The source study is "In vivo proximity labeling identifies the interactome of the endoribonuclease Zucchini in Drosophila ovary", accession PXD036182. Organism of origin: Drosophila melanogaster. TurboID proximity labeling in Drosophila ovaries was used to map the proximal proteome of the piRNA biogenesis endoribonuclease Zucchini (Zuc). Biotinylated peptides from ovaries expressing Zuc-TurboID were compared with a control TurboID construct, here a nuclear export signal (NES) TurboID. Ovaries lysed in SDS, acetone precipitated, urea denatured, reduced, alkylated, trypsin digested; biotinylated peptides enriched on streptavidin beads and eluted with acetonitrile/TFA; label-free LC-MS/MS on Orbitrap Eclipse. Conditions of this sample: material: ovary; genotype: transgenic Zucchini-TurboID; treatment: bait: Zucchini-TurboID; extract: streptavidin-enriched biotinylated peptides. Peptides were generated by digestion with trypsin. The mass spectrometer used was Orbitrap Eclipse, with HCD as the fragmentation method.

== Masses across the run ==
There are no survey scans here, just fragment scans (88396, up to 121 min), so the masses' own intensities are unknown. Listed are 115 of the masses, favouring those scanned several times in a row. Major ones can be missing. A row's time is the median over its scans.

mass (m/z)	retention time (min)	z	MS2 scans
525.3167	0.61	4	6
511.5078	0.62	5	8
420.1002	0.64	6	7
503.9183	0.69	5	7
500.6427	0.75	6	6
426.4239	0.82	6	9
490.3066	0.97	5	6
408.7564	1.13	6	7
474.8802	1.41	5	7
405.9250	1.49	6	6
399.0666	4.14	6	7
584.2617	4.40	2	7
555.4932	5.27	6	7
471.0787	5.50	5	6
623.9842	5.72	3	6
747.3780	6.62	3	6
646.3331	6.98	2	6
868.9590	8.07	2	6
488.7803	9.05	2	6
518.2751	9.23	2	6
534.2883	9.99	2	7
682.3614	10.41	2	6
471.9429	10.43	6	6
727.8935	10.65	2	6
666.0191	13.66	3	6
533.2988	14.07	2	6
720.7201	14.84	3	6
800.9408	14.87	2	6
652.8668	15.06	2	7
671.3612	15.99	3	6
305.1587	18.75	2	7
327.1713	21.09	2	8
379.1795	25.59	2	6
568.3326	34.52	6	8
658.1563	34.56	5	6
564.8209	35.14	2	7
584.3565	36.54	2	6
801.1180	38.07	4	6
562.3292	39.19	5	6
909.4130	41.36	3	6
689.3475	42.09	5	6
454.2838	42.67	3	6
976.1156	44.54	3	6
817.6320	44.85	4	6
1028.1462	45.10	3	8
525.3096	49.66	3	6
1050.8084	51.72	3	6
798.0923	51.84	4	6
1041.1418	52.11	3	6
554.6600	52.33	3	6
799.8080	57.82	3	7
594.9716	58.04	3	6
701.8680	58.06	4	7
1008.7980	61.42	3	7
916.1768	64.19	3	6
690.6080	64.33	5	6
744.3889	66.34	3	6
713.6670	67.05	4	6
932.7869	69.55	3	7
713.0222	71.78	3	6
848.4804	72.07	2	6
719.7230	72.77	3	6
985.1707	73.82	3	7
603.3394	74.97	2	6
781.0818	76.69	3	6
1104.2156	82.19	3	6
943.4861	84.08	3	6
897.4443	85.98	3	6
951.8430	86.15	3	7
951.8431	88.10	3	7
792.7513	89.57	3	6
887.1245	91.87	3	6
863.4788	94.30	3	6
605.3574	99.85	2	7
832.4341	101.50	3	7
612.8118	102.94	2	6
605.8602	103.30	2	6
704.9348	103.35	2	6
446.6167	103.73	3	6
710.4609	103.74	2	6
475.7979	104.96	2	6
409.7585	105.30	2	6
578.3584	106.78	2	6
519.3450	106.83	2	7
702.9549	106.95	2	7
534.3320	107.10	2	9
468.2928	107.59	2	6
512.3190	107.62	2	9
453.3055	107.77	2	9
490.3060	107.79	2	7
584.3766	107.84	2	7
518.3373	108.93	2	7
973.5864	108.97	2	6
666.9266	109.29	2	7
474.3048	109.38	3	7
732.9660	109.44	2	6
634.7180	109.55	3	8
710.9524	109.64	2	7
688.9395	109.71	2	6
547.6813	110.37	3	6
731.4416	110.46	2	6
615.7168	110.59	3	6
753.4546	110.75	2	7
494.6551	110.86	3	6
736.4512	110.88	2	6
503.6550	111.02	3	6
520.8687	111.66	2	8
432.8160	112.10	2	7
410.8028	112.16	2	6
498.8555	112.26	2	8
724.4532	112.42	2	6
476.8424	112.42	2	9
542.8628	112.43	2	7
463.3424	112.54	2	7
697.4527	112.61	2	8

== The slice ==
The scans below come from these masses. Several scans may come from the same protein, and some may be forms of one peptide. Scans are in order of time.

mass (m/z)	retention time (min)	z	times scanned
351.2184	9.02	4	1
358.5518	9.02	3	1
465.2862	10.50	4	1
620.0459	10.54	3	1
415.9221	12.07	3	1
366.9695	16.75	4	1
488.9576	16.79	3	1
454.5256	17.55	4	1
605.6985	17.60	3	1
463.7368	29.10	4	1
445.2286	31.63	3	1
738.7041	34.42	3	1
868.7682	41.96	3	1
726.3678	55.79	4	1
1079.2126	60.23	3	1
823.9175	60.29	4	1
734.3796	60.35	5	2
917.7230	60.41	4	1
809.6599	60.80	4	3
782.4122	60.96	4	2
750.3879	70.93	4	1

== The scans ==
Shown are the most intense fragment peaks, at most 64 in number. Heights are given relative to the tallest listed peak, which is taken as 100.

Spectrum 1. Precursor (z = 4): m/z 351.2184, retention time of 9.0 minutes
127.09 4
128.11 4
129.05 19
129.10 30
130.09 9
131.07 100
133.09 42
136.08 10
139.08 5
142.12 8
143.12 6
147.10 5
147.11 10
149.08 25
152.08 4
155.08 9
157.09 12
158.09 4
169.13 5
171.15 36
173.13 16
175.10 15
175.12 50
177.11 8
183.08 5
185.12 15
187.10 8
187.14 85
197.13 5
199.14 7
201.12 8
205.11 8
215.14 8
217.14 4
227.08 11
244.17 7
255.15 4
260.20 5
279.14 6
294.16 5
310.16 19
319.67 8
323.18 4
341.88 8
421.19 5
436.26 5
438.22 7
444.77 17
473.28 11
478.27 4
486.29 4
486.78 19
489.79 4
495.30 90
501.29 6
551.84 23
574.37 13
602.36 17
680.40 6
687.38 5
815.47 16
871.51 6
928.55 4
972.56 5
Top hit: VVTITGTRGTLKR, 0.98
Peak labels: y1 (175.12) | y5 (574.37) | y8++ (444.77) | y9++ (495.30) | y10++ (551.84) | y11++ (602.36) | b2 (199.14) | y1-NH3 (158.09) | y8-NH3 (871.51) | y8-NH3++ (436.26) | y9-NH3 (972.56) | y9-H2O++ (486.29) | y9-NH3++ (486.78) | a2 (171.15)

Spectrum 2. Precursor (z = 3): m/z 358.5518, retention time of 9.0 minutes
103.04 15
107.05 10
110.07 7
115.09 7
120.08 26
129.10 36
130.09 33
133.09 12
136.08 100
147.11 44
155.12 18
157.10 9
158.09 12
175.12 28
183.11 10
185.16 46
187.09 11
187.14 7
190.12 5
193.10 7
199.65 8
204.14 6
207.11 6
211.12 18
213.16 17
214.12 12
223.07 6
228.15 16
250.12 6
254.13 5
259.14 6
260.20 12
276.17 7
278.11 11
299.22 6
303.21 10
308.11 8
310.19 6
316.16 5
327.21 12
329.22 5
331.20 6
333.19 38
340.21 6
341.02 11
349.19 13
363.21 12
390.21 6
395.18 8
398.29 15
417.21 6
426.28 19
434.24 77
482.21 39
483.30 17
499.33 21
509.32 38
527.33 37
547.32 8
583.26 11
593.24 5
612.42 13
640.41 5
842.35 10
Top hit: ARVVTITGTR, 0.99
Peak labels: y1 (175.12) | y2 (276.17) | y3 (333.19) | y4 (434.24) | y5 (547.32) | b2 (228.15) | b3 (327.21) | b4 (426.28) | b5 (527.33) | b6 (640.41) | y1-NH3 (158.09) | y2-NH3 (259.14) | y3-NH3 (316.16) | y4-NH3 (417.21) | b2-NH3 (211.12) | b3-NH3 (310.19) | b5-H2O (509.32) | a3 (299.22) | a4 (398.29) | a5 (499.33) | a6 (612.42)

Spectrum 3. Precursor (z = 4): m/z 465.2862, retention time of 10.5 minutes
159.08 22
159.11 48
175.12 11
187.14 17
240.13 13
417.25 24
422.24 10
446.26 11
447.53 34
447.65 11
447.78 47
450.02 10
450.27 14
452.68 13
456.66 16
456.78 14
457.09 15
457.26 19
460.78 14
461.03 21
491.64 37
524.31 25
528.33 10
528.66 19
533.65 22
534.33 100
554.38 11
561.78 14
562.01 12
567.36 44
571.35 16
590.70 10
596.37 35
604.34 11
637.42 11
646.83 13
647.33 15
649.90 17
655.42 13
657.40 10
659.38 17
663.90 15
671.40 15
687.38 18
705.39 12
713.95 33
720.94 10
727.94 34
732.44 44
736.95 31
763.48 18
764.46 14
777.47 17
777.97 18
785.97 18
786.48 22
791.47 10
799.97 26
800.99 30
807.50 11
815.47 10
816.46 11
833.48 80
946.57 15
Top hit: ASVKARVVTITGTRGTLK, 0.99
Peak labels: y7 (732.44) | y8 (833.48) | y8++ (417.25) | y9 (946.57) | y10++ (524.31) | y14++ (736.95) | y14+++ (491.64) | y15++ (800.99) | y15+++ (534.33) | y16+++ (567.36) | y17+++ (596.37) | y17++++ (447.53) | b2 (159.08) | b9++ (456.78) | b14++ (720.94) | b16++ (799.97) | b16+++ (533.65) | b17+++ (571.35) | y6-H2O (657.40) | y8-H2O (815.47) | y8-NH3 (816.46) | y14-H2O++ (727.94) | b3-H2O (240.13) | b9-H2O++ (447.78) | prec-H2O++++ (460.78) | prec-NH3++++ (461.03)

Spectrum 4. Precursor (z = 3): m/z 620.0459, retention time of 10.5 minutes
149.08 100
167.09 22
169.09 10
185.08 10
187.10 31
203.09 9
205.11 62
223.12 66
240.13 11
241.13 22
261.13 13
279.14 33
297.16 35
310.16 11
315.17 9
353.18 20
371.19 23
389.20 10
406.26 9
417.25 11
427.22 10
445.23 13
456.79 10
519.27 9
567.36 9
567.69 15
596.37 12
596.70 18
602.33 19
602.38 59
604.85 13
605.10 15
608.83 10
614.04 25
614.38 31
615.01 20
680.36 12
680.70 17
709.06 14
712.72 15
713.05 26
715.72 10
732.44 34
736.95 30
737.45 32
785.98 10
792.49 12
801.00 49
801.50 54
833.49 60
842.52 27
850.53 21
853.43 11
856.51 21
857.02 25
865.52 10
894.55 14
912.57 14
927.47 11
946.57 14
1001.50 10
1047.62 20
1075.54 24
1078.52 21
Same neutral mass as scan 3, in a different charge state and at about the same time. The peaks in common include that scan's y7, y8, y8++, y9, y14++, y15++, y16+++ and y17+++.
Top hit: ASVKARVVTITGTRGTLK, 0.90
Peak labels: y7 (732.44) | y8 (833.49) | y8++ (417.25) | y9 (946.57) | y10 (1047.62) | y14++ (736.95) | y15++ (801.00) | y16++ (850.53) | y16+++ (567.36) | y17+++ (596.37) | b8++ (406.26) | b9 (912.57) | b9++ (456.79) | b17++ (856.51) | y15-NH3++ (792.49) | b3-H2O (240.13) | b9-H2O (894.55) | prec-H2O+++ (614.04) | prec-NH3+++ (614.38) | y16+++ M+1 (567.69) | y17+++ M+1 (596.70) | y14++ M+1 (737.45) | y15++ M+1 (801.50) | b17++ M+1 (857.02)

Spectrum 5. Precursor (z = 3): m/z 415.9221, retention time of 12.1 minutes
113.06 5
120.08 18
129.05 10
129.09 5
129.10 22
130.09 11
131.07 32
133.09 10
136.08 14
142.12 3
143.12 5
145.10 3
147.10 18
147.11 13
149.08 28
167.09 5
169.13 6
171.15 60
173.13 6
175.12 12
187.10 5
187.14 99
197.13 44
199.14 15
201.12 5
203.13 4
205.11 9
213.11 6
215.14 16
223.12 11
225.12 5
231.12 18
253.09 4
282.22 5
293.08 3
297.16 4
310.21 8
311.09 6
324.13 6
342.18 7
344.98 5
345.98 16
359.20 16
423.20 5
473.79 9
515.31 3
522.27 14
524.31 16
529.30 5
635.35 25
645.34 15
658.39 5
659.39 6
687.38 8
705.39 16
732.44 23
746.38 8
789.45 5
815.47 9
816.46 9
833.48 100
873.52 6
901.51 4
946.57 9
Compared with scan 1, this peptide measures about 156.10 Da lighter. Shared peaks include scan 1's b2. Moved by the same mass, divided by the ion's charge: scan 1's y10++ to 473.79 (y9++ here), y11++ to 524.31 (y10++ here).
Top hit: VVTITGTRGTLK, 0.90
Peak labels: y1 (147.11) | y7 (732.44) | y8 (833.48) | y9 (946.57) | y9++ (473.79) | y10++ (524.31) | b2 (199.14) | y1-H2O (129.10) | y1-NH3 (130.09) | y4-NH3++ (201.12) | y6-NH3 (658.39) | y8-H2O (815.47) | y8-NH3 (816.46) | y10-H2O++ (515.31) | a2 (171.15)

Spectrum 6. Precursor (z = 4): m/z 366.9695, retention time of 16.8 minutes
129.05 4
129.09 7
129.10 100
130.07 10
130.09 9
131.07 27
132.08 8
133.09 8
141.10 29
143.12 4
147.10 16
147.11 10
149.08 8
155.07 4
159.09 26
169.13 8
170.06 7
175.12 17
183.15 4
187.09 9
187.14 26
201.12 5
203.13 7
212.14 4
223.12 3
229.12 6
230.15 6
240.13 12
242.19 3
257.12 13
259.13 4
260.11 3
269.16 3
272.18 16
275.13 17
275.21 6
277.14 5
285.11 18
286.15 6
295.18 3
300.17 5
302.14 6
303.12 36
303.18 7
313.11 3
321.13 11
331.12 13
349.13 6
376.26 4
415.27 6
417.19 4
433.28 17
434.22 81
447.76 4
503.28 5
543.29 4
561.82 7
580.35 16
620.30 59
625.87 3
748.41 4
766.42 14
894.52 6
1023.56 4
Top hit: TLKVEKWFGTKK, 0.99
Peak labels: y1 (147.11) | y2 (275.21) | y3 (376.26) | y4 (433.28) | y5 (580.35) | y6 (766.42) | y7 (894.52) | y7++ (447.76) | y8 (1023.56) | y9++ (561.82) | y10++ (625.87) | y1-H2O (129.10) | y1-NH3 (130.09) | y4-H2O (415.27) | y6-H2O (748.41) | y8-H2O++ (503.28) | a2 (187.14) | int(VEKW) (543.29) | W immonium (159.09)

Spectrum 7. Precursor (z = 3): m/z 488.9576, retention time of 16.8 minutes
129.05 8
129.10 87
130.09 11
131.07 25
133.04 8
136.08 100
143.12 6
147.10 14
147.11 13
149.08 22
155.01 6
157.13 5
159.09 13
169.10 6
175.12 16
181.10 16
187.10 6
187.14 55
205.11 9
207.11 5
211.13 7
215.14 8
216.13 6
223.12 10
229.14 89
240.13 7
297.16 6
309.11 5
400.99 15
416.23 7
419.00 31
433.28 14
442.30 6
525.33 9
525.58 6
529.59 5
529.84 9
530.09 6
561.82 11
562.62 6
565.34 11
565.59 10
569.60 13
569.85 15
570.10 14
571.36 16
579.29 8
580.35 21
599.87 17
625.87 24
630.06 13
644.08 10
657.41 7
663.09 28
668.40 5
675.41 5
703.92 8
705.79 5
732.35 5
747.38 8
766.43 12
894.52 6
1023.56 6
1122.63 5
The same neutral mass as scan 6, at another charge and at about the same time. Recurring here: that scan's y1, y4, y5, y6, y7, y8, y9++ and y10++.
Top hit: TLKVEKWFGTKK, 0.99
Peak labels: y1 (147.11) | y4 (433.28) | y5 (580.35) | y6 (766.43) | y7 (894.52) | y8 (1023.56) | y9 (1122.63) | y9++ (561.82) | y10++ (625.87) | b2 (215.14) | b4 (442.30) | y1-H2O (129.10) | y1-NH3 (130.09) | a2 (187.14) | W immonium (159.09)

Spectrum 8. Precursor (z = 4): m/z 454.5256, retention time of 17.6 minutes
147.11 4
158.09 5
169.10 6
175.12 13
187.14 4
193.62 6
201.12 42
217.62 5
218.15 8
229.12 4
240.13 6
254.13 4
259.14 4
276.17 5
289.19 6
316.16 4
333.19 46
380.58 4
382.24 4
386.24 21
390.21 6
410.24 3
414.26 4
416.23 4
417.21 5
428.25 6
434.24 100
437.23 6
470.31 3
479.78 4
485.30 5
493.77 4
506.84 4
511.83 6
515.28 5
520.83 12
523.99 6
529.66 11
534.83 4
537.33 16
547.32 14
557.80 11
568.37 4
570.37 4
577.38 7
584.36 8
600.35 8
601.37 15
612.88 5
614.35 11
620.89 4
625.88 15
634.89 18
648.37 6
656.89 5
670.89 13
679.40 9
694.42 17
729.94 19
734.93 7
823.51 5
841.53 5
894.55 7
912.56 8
Against scan 2, this peptide measures about 741.44 Da heavier. Recurring here: scan 2's y1, y2, y3, y4 and y5.
Top hit: DIKASVKARVVTITGTR, 0.99
Peak labels: y1 (175.12) | y2 (276.17) | y3 (333.19) | y4 (434.24) | y4++ (217.62) | y5 (547.32) | y6 (648.37) | y10++ (537.33) | y11++ (601.37) | y13++ (694.42) | y14++ (729.94) | y15+++ (529.66) | b2 (229.12) | b4 (428.25) | b5 (515.28) | b6 (614.35) | b9++ (485.30) | b10++ (534.83) | b11++ (584.36) | b12++ (634.89) | y1-NH3 (158.09) | y2-NH3 (259.14) | y3-NH3 (316.16) | y4-H2O (416.23) | y4-NH3 (417.21) | y16-H2O++ (841.53) | b4-H2O (410.24) | b12-H2O++ (625.88) | a2 (201.12) | int(KASV) (386.24)

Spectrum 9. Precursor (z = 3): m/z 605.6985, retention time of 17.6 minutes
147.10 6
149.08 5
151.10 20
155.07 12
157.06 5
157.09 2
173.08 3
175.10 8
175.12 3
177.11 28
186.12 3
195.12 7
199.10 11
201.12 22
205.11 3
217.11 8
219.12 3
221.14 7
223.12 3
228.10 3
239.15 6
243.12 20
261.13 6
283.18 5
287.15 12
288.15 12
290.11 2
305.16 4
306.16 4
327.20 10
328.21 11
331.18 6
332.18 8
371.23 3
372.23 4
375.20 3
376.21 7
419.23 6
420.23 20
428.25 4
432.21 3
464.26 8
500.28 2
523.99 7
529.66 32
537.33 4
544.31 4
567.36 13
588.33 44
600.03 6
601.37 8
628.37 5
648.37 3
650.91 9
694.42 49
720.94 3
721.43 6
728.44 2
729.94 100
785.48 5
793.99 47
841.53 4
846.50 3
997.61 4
The same neutral mass as scan 8, in a different charge state and at about the same time. The peaks in common include that scan's b4, y1, y6, y10++, y11++, y13++, y14++ and y15+++.
Top hit: DIKASVKARVVTITGTR, 0.99
Peak labels: y1 (175.12) | y6 (648.37) | y8 (846.50) | y10++ (537.33) | y11++ (601.37) | y12++ (650.91) | y13++ (694.42) | y14++ (729.94) | y15++ (793.99) | y15+++ (529.66) | y16+++ (567.36) | b4 (428.25) | y14-H2O++ (720.94) | y14-NH3++ (721.43) | y15-NH3++ (785.48) | y16-H2O++ (841.53) | a2 (201.12) | prec-NH3+++ (600.03)

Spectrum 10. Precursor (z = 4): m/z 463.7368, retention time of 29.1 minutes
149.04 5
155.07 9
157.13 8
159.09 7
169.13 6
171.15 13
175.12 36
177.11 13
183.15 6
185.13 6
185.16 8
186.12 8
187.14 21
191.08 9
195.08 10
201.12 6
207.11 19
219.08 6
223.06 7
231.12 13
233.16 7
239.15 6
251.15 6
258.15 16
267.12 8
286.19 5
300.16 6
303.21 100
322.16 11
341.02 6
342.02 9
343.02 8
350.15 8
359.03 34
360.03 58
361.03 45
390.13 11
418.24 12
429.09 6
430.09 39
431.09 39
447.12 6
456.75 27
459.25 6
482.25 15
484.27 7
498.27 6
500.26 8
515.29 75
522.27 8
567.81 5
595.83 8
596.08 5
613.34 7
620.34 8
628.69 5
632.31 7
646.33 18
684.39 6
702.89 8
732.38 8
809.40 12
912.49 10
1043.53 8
Top hit: SFKHLALDMYMPDKR, 0.99
Peak labels: y1 (175.12) | y2 (303.21) | y3 (418.24) | y4 (515.29) | y4++ (258.15) | y5 (646.33) | y6 (809.40) | b4 (500.26) | b5 (613.34) | b6 (684.39) | b8 (912.49) | b8++ (456.75) | b9 (1043.53) | b9++ (522.27) | y2-NH3 (286.19) | y4-NH3 (498.27) | b4-H2O (482.25) | a2 (207.11) | int(LA-CO) (157.13) | int(LA) (185.13) | int(HL) (251.15) | int(ALD) (300.16)

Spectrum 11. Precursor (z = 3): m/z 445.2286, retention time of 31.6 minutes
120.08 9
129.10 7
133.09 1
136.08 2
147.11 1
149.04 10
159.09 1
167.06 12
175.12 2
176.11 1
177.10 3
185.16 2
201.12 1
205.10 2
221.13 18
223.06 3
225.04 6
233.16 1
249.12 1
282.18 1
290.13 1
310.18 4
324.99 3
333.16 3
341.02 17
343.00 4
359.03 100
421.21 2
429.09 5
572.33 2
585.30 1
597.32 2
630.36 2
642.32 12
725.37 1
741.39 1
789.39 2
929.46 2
Top hit: GVTFGFQYKMR, 0.90
Peak labels: y1 (175.12) | y4 (597.32) | y5 (725.37) | y7 (929.46) | a2 (129.10) | F immonium (120.08) | Y immonium (136.08)

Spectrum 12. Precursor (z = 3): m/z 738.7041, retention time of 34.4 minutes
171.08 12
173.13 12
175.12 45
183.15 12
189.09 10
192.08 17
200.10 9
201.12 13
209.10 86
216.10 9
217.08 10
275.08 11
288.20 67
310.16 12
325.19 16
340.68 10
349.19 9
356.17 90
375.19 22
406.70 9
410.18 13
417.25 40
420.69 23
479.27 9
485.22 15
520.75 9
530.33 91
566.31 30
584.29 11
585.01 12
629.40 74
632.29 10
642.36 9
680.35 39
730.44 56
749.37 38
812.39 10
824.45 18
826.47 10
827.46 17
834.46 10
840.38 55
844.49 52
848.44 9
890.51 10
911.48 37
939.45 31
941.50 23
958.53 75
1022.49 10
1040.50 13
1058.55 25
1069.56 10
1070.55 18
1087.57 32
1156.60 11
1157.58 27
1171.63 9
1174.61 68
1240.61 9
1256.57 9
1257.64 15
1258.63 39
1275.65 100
Top hit: AHFPINC(+57.02)VTSENNTVIEIR, 0.99
Peak labels: y1 (175.12) | y2 (288.20) | y3 (417.25) | y4 (530.33) | y5 (629.40) | y6 (730.44) | y7 (844.49) | y8 (958.53) | y9 (1087.57) | y10 (1174.61) | y11 (1275.65) | b2 (209.10) | b3 (356.17) | b5 (566.31) | b6 (680.35) | b6++ (340.68) | b7 (840.38) | b7++ (420.69) | b8 (939.45) | b9 (1040.50) | b9++ (520.75) | b11 (1256.57) | y7-H2O (826.47) | y7-NH3 (827.46) | y8-NH3 (941.50) | y9-H2O (1069.56) | y9-NH3 (1070.55) | y10-H2O (1156.60) | y10-NH3 (1157.58) | y11-H2O (1257.64) | y11-NH3 (1258.63) | b9-H2O (1022.49) | a7 (812.39) | int(TS-H2O) (171.08) | int(VT-CO) (173.13) | int(TS) (189.09) | int(VT) (201.12) | int(NT) (216.10) | int(SE) (217.08) | int(NC(+57.02)) (275.08) | int(PIN) (325.19) | int(PINC(+57.02)) (485.22) | int(PINC(+57.02)V) (584.29)

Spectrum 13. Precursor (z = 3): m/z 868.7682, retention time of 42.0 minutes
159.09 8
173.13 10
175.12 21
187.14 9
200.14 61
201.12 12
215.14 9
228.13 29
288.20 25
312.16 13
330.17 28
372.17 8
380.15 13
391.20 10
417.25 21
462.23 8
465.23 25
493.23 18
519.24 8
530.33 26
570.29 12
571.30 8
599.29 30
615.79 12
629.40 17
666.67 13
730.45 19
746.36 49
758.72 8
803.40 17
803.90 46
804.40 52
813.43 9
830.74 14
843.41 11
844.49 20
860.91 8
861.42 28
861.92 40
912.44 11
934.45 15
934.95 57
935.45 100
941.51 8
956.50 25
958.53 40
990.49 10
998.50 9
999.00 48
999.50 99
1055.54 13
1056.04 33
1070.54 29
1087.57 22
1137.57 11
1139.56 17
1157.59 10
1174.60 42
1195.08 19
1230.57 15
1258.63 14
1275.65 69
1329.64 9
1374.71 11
Compared with scan 12, this peptide measures about 390.19 Da heavier. Recurring here: that scan's y4, y5, y6, y7, y8, y9, y10 and y11. Shifted by that mass: scan 12's b2 to 599.29 (b5 here), b3 to 746.36 (b6 here), b5 to 956.50 (b8 here), b6 to 1070.54 (b9 here), b7 to 1230.57 (b10 here).
Top hit: (+57.02)-AVYAHFPINC(+57.02)VTSENNTVIEIR, 0.70
Peak labels: y1 (175.12) | y2 (288.20) | y3 (417.25) | y4 (530.33) | y5 (629.40) | y6 (730.45) | y7 (844.49) | y8 (958.53) | y9 (1087.57) | y10 (1174.60) | y11 (1275.65) | y12 (1374.71) | b2 (228.13) | b3 (391.20) | b4 (462.23) | b5 (599.29) | b6 (746.36) | b7 (843.41) | b8 (956.50) | b9 (1070.54) | b10 (1230.57) | b10++ (615.79) | b11 (1329.64) | y8-NH3 (941.51) | y10-NH3 (1157.59) | y11-NH3 (1258.63) | a2 (200.14) | a5 (571.30) | int(VT-CO) (173.13) | int(VT) (201.12) | int(YAH) (372.17) | int(YAHF) (519.24)

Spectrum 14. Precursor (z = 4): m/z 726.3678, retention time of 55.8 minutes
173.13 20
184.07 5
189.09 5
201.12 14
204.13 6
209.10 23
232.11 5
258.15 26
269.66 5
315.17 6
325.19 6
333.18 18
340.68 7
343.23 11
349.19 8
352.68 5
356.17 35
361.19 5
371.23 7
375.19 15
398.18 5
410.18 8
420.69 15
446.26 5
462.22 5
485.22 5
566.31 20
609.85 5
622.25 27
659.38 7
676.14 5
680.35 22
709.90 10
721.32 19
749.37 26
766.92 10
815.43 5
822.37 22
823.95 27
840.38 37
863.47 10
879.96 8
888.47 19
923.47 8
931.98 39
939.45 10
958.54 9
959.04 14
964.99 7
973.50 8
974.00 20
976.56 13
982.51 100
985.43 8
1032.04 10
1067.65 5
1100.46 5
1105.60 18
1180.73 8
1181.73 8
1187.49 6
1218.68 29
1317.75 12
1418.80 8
Compared with scan 12, this peptide measures about 688.35 Da heavier. The peaks in common include that scan's b2, b3, b5, b6, b6++, b7, b7++ and b8. Shifted by that mass: that scan's y1 to 863.47 (y7 here), y2 to 976.56 (y8 here), y3 to 1105.60 (y9 here), y4 to 1218.68 (y10 here), y5 to 1317.75 (y11 here).
Top hit: AHFPINC(+57.02)VTSENNTVIEIRNFLGEK, 0.99
Peak labels: y3 (333.18) | y4 (446.26) | y7 (863.47) | y8 (976.56) | y9 (1105.60) | y10 (1218.68) | y10++ (609.85) | y11 (1317.75) | y11++ (659.38) | y12 (1418.80) | y12++ (709.90) | y13++ (766.92) | y14++ (823.95) | y15++ (888.47) | y16++ (931.98) | y17++ (982.51) | y18++ (1032.04) | b2 (209.10) | b3 (356.17) | b5 (566.31) | b6 (680.35) | b6++ (340.68) | b7 (840.38) | b7++ (420.69) | b8 (939.45) | y2-H2O (258.15) | y3-H2O (315.17) | y8-H2O (958.54) | y14-NH3++ (815.43) | y15-NH3++ (879.96) | y16-NH3++ (923.47) | y17-H2O++ (973.50) | y17-NH3++ (974.00) | b7-H2O (822.37) | int(VT-CO) (173.13) | int(TS) (189.09) | int(VT) (201.12) | int(PIN) (325.19) | int(PINC(+57.02)) (485.22)

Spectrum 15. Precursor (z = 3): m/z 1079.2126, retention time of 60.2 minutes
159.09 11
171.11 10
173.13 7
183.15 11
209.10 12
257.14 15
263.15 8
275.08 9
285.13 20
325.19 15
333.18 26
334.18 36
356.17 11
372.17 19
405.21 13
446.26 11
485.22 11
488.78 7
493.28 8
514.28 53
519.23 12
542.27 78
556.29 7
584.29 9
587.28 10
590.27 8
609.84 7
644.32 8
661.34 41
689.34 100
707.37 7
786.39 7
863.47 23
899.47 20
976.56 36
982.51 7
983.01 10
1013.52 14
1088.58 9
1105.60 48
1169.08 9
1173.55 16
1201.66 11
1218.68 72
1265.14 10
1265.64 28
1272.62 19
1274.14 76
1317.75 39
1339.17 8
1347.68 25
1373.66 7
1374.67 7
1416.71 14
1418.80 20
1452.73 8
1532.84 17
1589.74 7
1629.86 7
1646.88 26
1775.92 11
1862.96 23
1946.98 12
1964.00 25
Against scan 14, the neutral mass is about 333.17 Da heavier. The peaks in common include that scan's y7, y8, y9, y10, y10++, y11, y12 and y17++. Moved by the same mass: that scan's b2 to 542.27 (b5 here), b3 to 689.34 (b6 here), b5 to 899.47 (b8 here), b6 to 1013.52 (b9 here), b7 to 1173.55 (b10 here).
Top hit: AVYAHFPINC(+57.02)VTSENNTVIEIRNFLGEK, 0.99
Peak labels: y3 (333.18) | y4 (446.26) | y6 (707.37) | y7 (863.47) | y8 (976.56) | y8++ (488.78) | y9 (1105.60) | y10 (1218.68) | y10++ (609.84) | y11 (1317.75) | y12 (1418.80) | y13 (1532.84) | y14 (1646.88) | y15 (1775.92) | y16 (1862.96) | y17 (1964.00) | y17++ (982.51) | y20++ (1169.08) | y22++ (1274.14) | y23++ (1347.68) | b2 (171.11) | b3 (334.18) | b4 (405.21) | b5 (542.27) | b6 (689.34) | b7 (786.39) | b8 (899.47) | b9 (1013.52) | b10 (1173.55) | b10++ (587.28) | b11 (1272.62) | b12 (1373.66) | b14 (1589.74) | b22++ (1265.14) | y9-NH3 (1088.58) | y10-NH3 (1201.66) | y14-NH3 (1629.86) | y17-NH3 (1946.98) | y22-NH3++ (1265.64) | y23-NH3++ (1339.17) | a5 (514.28) | a6 (661.34) | int(AH) (209.10) | int(HF-CO) (257.14) | int(NC(+57.02)) (275.08) | int(HF) (285.13) | int(PIN) (325.19) | int(AHF) (356.17) | int(YAH) (372.17) | int(PINC(+57.02)) (485.22) | int(YAHF) (519.23) | int(PINC(+57.02)V) (584.29) | y17++ M+1 (983.01) | b12 M+1 (1374.67)

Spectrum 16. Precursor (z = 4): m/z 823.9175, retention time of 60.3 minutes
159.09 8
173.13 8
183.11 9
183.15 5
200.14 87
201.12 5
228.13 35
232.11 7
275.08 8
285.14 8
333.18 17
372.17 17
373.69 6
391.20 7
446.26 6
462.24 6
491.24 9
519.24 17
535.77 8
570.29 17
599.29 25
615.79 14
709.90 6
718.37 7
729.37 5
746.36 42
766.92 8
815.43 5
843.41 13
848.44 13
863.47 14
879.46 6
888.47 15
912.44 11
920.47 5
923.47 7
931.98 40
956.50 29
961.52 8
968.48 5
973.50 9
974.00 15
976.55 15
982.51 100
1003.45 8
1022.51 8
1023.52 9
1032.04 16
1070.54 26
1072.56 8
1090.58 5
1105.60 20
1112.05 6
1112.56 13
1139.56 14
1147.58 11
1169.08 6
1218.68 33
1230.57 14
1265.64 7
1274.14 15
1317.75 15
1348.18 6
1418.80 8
Compared with scan 15, the neutral mass is about 57.02 Da heavier. Recurring here: that scan's y8, y9, y10, y11, y12, y17++, y20++ and y22++. Moved by the same mass: that scan's b2 to 228.13, b3 to 391.20, b4 to 462.24, b5 to 599.29, b6 to 746.36.
Top hit: (+57.02)-AVYAHFPINC(+57.02)VTSENNTVIEIRNFLGEK, 0.70
Peak labels: y3 (333.18) | y4 (446.26) | y7 (863.47) | y8 (976.55) | y9 (1105.60) | y10 (1218.68) | y11 (1317.75) | y12 (1418.80) | y12++ (709.90) | y13++ (766.92) | y15++ (888.47) | y16++ (931.98) | y17++ (982.51) | y18++ (1032.04) | y19++ (1112.05) | y20++ (1169.08) | y22++ (1274.14) | y26+++ (1022.51) | b2 (228.13) | b3 (391.20) | b4 (462.24) | b5 (599.29) | b6 (746.36) | b6++ (373.69) | b7 (843.41) | b8 (956.50) | b9 (1070.54) | b9++ (535.77) | b10 (1230.57) | b10++ (615.79) | y14-NH3++ (815.43) | y15-H2O++ (879.46) | y16-NH3++ (923.47) | y17-H2O++ (973.50) | y17-NH3++ (974.00) | y18-NH3++ (1023.52) | y22-NH3++ (1265.64) | a2 (200.14) | a6 (718.37) | int(VT-CO) (173.13) | int(VT-H2O) (183.11) | int(VT) (201.12) | int(NC(+57.02)) (275.08) | int(HF) (285.14) | int(YAH) (372.17) | int(YAHF) (519.24) | y19++ M+1 (1112.56)

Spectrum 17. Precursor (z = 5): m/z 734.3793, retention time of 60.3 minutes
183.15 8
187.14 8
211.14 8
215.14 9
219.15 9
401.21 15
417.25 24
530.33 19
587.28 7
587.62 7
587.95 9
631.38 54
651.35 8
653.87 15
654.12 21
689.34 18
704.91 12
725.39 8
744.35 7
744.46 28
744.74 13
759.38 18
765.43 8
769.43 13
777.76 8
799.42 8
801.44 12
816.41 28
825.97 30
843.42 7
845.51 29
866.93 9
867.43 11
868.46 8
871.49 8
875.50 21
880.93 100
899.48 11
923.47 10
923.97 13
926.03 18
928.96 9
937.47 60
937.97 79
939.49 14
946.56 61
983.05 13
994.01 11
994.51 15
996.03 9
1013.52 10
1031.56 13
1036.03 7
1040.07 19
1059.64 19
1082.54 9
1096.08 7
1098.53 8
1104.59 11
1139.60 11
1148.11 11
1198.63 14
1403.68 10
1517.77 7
Relative to scan 15, the neutral mass is about 432.24 Da heavier. Recurring here: scan 15's b6, b8, b9 and b10++. Shifted by that mass, divided by the ion's charge: that scan's y3 to 765.43 (y6 here), y8++ to 704.91 (y11++ here), y10++ to 825.97 (y13++ here), y17++ to 1198.63 (y20++ here).
Top hit: AVYAHFPINC(+57.02)VTSENNTVIEIRNFLGEKYIR, 0.99
Peak labels: y6 (765.43) | y11++ (704.91) | y12++ (769.43) | y13++ (825.97) | y14++ (875.50) | y15++ (926.03) | y16++ (983.05) | y17++ (1040.07) | y18++ (1104.59) | y19++ (1148.11) | y20++ (1198.63) | y20+++ (799.42) | b6 (689.34) | b8 (899.48) | b9 (1013.52) | b10++ (587.28) | y17-NH3++ (1031.56) | y18-NH3++ (1096.08) | a8 (871.49)

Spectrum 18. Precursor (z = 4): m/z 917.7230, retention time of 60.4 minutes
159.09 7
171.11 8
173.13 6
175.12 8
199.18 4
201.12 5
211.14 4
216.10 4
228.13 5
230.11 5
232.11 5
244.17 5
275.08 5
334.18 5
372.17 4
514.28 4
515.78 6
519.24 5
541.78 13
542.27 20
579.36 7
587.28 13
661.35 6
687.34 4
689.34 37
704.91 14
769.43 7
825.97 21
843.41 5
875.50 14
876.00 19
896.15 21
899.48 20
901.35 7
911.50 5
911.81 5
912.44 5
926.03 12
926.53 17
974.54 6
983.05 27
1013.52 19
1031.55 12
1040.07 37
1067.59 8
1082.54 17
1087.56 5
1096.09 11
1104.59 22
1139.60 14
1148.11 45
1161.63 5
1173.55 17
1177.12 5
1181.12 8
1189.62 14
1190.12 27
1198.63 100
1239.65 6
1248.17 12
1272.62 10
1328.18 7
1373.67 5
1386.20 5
Same neutral mass as scan 17, in a different charge state and at about the same time. Shared peaks include that scan's y13++, y14++, y15++, y16++, y17++, y18++, y19++ and y20++.
Top hit: AVYAHFPINC(+57.02)VTSENNTVIEIRNFLGEKYIR, 0.99
Peak labels: y1 (175.12) | y4 (579.36) | y11++ (704.91) | y12++ (769.43) | y13++ (825.97) | y14++ (875.50) | y15++ (926.03) | y16++ (983.05) | y17++ (1040.07) | y18++ (1104.59) | y19++ (1148.11) | y20++ (1198.63) | y21++ (1248.17) | y22++ (1328.18) | b2 (171.11) | b3 (334.18) | b5 (542.27) | b6 (689.34) | b8 (899.48) | b9 (1013.52) | b10 (1173.55) | b10++ (587.28) | b11 (1272.62) | b12 (1373.67) | b12++ (687.34) | y16-NH3++ (974.54) | y17-NH3++ (1031.55) | y18-NH3++ (1096.09) | y19-NH3++ (1139.60) | y20-H2O++ (1189.62) | y20-NH3++ (1190.12) | y21-NH3++ (1239.65) | a5 (514.28) | a6 (661.35) | int(VT-CO) (173.13) | int(VT) (201.12) | int(PI) (211.14) | int(NT) (216.10) | int(IN) (228.13) | int(NC(+57.02)) (275.08) | int(YAH) (372.17) | int(YAHF) (519.24) | y14++ M+1 (876.00) | y15++ M+1 (926.53)

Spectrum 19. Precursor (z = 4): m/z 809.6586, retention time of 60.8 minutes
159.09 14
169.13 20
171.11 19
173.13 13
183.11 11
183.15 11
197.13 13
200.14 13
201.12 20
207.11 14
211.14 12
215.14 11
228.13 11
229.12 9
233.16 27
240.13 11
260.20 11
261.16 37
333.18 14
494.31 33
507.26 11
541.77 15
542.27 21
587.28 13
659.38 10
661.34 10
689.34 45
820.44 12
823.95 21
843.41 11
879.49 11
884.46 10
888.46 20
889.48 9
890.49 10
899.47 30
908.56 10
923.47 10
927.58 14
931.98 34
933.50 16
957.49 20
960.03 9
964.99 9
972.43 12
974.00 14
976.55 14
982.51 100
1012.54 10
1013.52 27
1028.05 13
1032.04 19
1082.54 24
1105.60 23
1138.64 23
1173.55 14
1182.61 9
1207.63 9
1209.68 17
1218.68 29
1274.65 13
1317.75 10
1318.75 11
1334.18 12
Same neutral mass as scan 15, at another charge. The peaks in common include scan 15's b10, b10++, y3, y8, y9, y10, y11 and y17++.
Top hit: AVYAHFPINC(+57.02)VTSENNTVIEIRNFLGEK, 0.99
Peak labels: y3 (333.18) | y8 (976.55) | y9 (1105.60) | y10 (1218.68) | y11 (1317.75) | y11++ (659.38) | y14++ (823.95) | y15++ (888.46) | y16++ (931.98) | y17++ (982.51) | y18++ (1032.04) | b2 (171.11) | b5 (542.27) | b6 (689.34) | b8 (899.47) | b9 (1013.52) | b9++ (507.26) | b10 (1173.55) | b10++ (587.28) | y16-NH3++ (923.47) | y17-NH3++ (974.00) | a6 (661.34) | int(VT-CO) (173.13) | int(VT-H2O) (183.11) | int(PI-CO) (183.15) | int(IN-CO) (200.14) | int(VT) (201.12) | int(PI) (211.14) | int(IN) (228.13) | int(FL-CO) (233.16) | int(FL) (261.16) | y11 M+1 (1318.75)

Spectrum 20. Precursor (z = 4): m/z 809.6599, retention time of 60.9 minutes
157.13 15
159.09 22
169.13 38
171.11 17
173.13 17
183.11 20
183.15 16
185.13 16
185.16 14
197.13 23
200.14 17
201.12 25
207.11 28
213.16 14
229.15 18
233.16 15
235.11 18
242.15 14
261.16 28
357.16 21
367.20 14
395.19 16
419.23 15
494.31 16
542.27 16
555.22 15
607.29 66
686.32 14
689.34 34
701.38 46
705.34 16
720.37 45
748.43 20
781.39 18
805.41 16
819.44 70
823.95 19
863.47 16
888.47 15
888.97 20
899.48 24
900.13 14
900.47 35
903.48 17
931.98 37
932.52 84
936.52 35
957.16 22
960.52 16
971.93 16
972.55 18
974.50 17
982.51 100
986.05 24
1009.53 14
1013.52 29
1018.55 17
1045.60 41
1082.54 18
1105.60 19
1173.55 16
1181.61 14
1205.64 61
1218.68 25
The same precursor as scan 19 and at about the same time. The peaks in common include that scan's b9, b10, y9, y10, y14++, y15++, y16++ and y17++.
Top hit: AVYAHFPINC(+57.02)VTSENNTVIEIRNFLGEK, 0.90
Peak labels: y7 (863.47) | y9 (1105.60) | y10 (1218.68) | y14++ (823.95) | y15++ (888.47) | y16++ (931.98) | y17++ (982.51) | b2 (171.11) | b5 (542.27) | b6 (689.34) | b8 (899.48) | b9 (1013.52) | b10 (1173.55) | y12-NH3++ (701.38) | y15++ M+1 (888.97)

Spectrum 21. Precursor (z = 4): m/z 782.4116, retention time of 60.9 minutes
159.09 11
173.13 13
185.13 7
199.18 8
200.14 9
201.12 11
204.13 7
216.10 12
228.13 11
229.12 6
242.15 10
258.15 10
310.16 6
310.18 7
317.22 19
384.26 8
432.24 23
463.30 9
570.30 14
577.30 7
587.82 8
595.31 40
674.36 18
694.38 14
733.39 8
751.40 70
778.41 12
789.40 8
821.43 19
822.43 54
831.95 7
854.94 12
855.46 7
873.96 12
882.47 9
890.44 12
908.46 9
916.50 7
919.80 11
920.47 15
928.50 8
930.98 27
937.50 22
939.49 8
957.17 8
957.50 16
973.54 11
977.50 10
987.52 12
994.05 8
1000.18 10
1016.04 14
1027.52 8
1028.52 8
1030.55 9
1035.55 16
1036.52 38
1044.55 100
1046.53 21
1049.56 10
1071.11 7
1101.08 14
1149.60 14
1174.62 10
Top hit: KELAAVRTVC(+57.02)SHIENMIKGVTFGFQYK, 0.90
Peak labels: y2 (310.18) | y6 (789.40) | y7 (890.44) | y9 (1046.53) | y10 (1174.62) | y10++ (587.82) | y25+++ (957.17) | y26+++ (1000.18) | b2 (258.15) | b15++ (854.94) | b15+++ (570.30) | b16++ (920.47) | b18+++ (694.38) | y9-H2O (1028.52)

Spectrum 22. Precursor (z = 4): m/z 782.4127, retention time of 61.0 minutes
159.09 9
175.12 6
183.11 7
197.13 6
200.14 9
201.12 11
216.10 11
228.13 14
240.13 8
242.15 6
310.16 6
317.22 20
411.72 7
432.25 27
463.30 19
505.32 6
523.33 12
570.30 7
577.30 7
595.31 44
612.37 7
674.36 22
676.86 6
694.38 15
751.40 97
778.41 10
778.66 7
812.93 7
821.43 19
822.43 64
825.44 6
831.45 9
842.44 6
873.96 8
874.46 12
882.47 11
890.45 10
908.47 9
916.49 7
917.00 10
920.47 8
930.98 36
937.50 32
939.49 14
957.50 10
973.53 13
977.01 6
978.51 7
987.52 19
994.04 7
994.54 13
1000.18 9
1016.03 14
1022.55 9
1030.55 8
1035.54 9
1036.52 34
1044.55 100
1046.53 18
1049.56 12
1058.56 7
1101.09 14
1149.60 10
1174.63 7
Same precursor as scan 21 and at about the same time. Recurring here: that scan's b15+++, b16++, b18+++, y7, y9, y10 and y26+++.
Top hit: KELAAVRTVC(+57.02)SHIENMIKGVTFGFQYK, 0.90
Peak labels: y7 (890.45) | y9 (1046.53) | y10 (1174.63) | y26+++ (1000.18) | b6 (612.37) | b12++ (676.86) | b15+++ (570.30) | b16++ (920.47) | b17++ (977.01) | b18+++ (694.38) | b2-H2O (240.13)

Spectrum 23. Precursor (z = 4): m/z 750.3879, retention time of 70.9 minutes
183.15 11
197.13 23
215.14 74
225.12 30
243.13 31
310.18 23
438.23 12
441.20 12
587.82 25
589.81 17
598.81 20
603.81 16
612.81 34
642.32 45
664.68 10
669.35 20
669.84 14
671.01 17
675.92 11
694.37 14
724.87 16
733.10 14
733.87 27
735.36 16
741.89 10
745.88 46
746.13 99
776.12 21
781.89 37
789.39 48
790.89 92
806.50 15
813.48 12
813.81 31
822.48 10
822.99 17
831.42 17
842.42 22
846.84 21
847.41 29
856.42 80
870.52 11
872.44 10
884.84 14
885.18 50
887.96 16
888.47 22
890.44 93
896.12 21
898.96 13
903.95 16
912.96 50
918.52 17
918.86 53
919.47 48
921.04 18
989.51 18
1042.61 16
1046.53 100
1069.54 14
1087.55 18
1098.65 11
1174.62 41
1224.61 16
Relative to scan 21, the neutral mass is about 128.09 Da lighter. Recurring here: scan 21's y2, y6, y7, y9, y10 and y10++. Shifted by that mass, divided by the ion's charge: that scan's b15++ to 790.89 (b14++ here), b16++ to 856.42 (b15++ here).
Top hit: ELAAVRTVC(+57.02)SHIENMIKGVTFGFQYK, 0.99
Peak labels: y2 (310.18) | y3 (438.23) | y5 (642.32) | y6 (789.39) | y7 (890.44) | y8 (989.51) | y9 (1046.53) | y10 (1174.62) | y10++ (587.82) | y14++ (831.42) | y15++ (887.96) | y24+++ (919.47) | b2 (243.13) | b10 (1087.55) | b11 (1224.61) | b11++ (612.81) | b12++ (669.35) | b13++ (733.87) | b14++ (790.89) | b15++ (856.42) | b16++ (912.96) | b2-H2O (225.12) | b8-H2O (822.48) | b10-H2O (1069.54) | b11-H2O++ (603.81) | b13-H2O++ (724.87) | b14-H2O++ (781.89) | b15-H2O++ (847.41) | b16-H2O++ (903.95) | a2 (215.14) | prec-H2O++++ (745.88) | prec-NH3++++ (746.13) | y15++ M+1 (888.47)

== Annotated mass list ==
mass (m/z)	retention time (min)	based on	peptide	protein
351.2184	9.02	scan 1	VVTITGTRGTLKR	RpL9
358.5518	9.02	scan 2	ARVVTITGTR	RpL9
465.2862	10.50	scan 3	ASVKARVVTITGTRGTLK	RpL9
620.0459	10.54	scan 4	ASVKARVVTITGTRGTLK	RpL9
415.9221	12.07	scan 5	VVTITGTRGTLK	RpL9
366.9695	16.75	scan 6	TLKVEKWFGTKK	RpL9
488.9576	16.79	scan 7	TLKVEKWFGTKK	RpL9
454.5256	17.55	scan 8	DIKASVKARVVTITGTR	RpL9
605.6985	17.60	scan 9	DIKASVKARVVTITGTR	RpL9
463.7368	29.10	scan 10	SFKHLALDMYMPDKR	RpL9
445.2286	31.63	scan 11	GVTFGFQYKMR	RpL9
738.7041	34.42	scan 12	AHFPINC(+57.02)VTSENNTVIEIR	RpL9
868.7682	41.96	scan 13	(+57.02)-AVYAHFPINC(+57.02)VTSENNTVIEIR (uncertain)	RpL9, if the peptide is right
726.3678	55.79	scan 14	AHFPINC(+57.02)VTSENNTVIEIRNFLGEK	RpL9
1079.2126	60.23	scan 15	AVYAHFPINC(+57.02)VTSENNTVIEIRNFLGEK	RpL9
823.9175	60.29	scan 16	(+57.02)-AVYAHFPINC(+57.02)VTSENNTVIEIRNFLGEK (uncertain)	RpL9, if the peptide is right
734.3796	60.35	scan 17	AVYAHFPINC(+57.02)VTSENNTVIEIRNFLGEKYIR	RpL9
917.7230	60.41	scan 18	AVYAHFPINC(+57.02)VTSENNTVIEIRNFLGEKYIR	RpL9
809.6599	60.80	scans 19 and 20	AVYAHFPINC(+57.02)VTSENNTVIEIRNFLGEK	RpL9
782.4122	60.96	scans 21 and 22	KELAAVRTVC(+57.02)SHIENMIKGVTFGFQYK	RpL9
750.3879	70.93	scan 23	ELAAVRTVC(+57.02)SHIENMIKGVTFGFQYK	RpL9

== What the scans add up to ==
- Scans 1, 2, 3, 4, 5, 6, 7, 8, 9, 10, 11, 12, 14, 15, 17, 18, 19, 20, 21, 22 and 23: 14 peptides of Large ribosomal subunit protein uL6 (RpL9, P50882). These scans cover residues 15-122 of its 190 residues. Scans 13 and 16 may belong here too.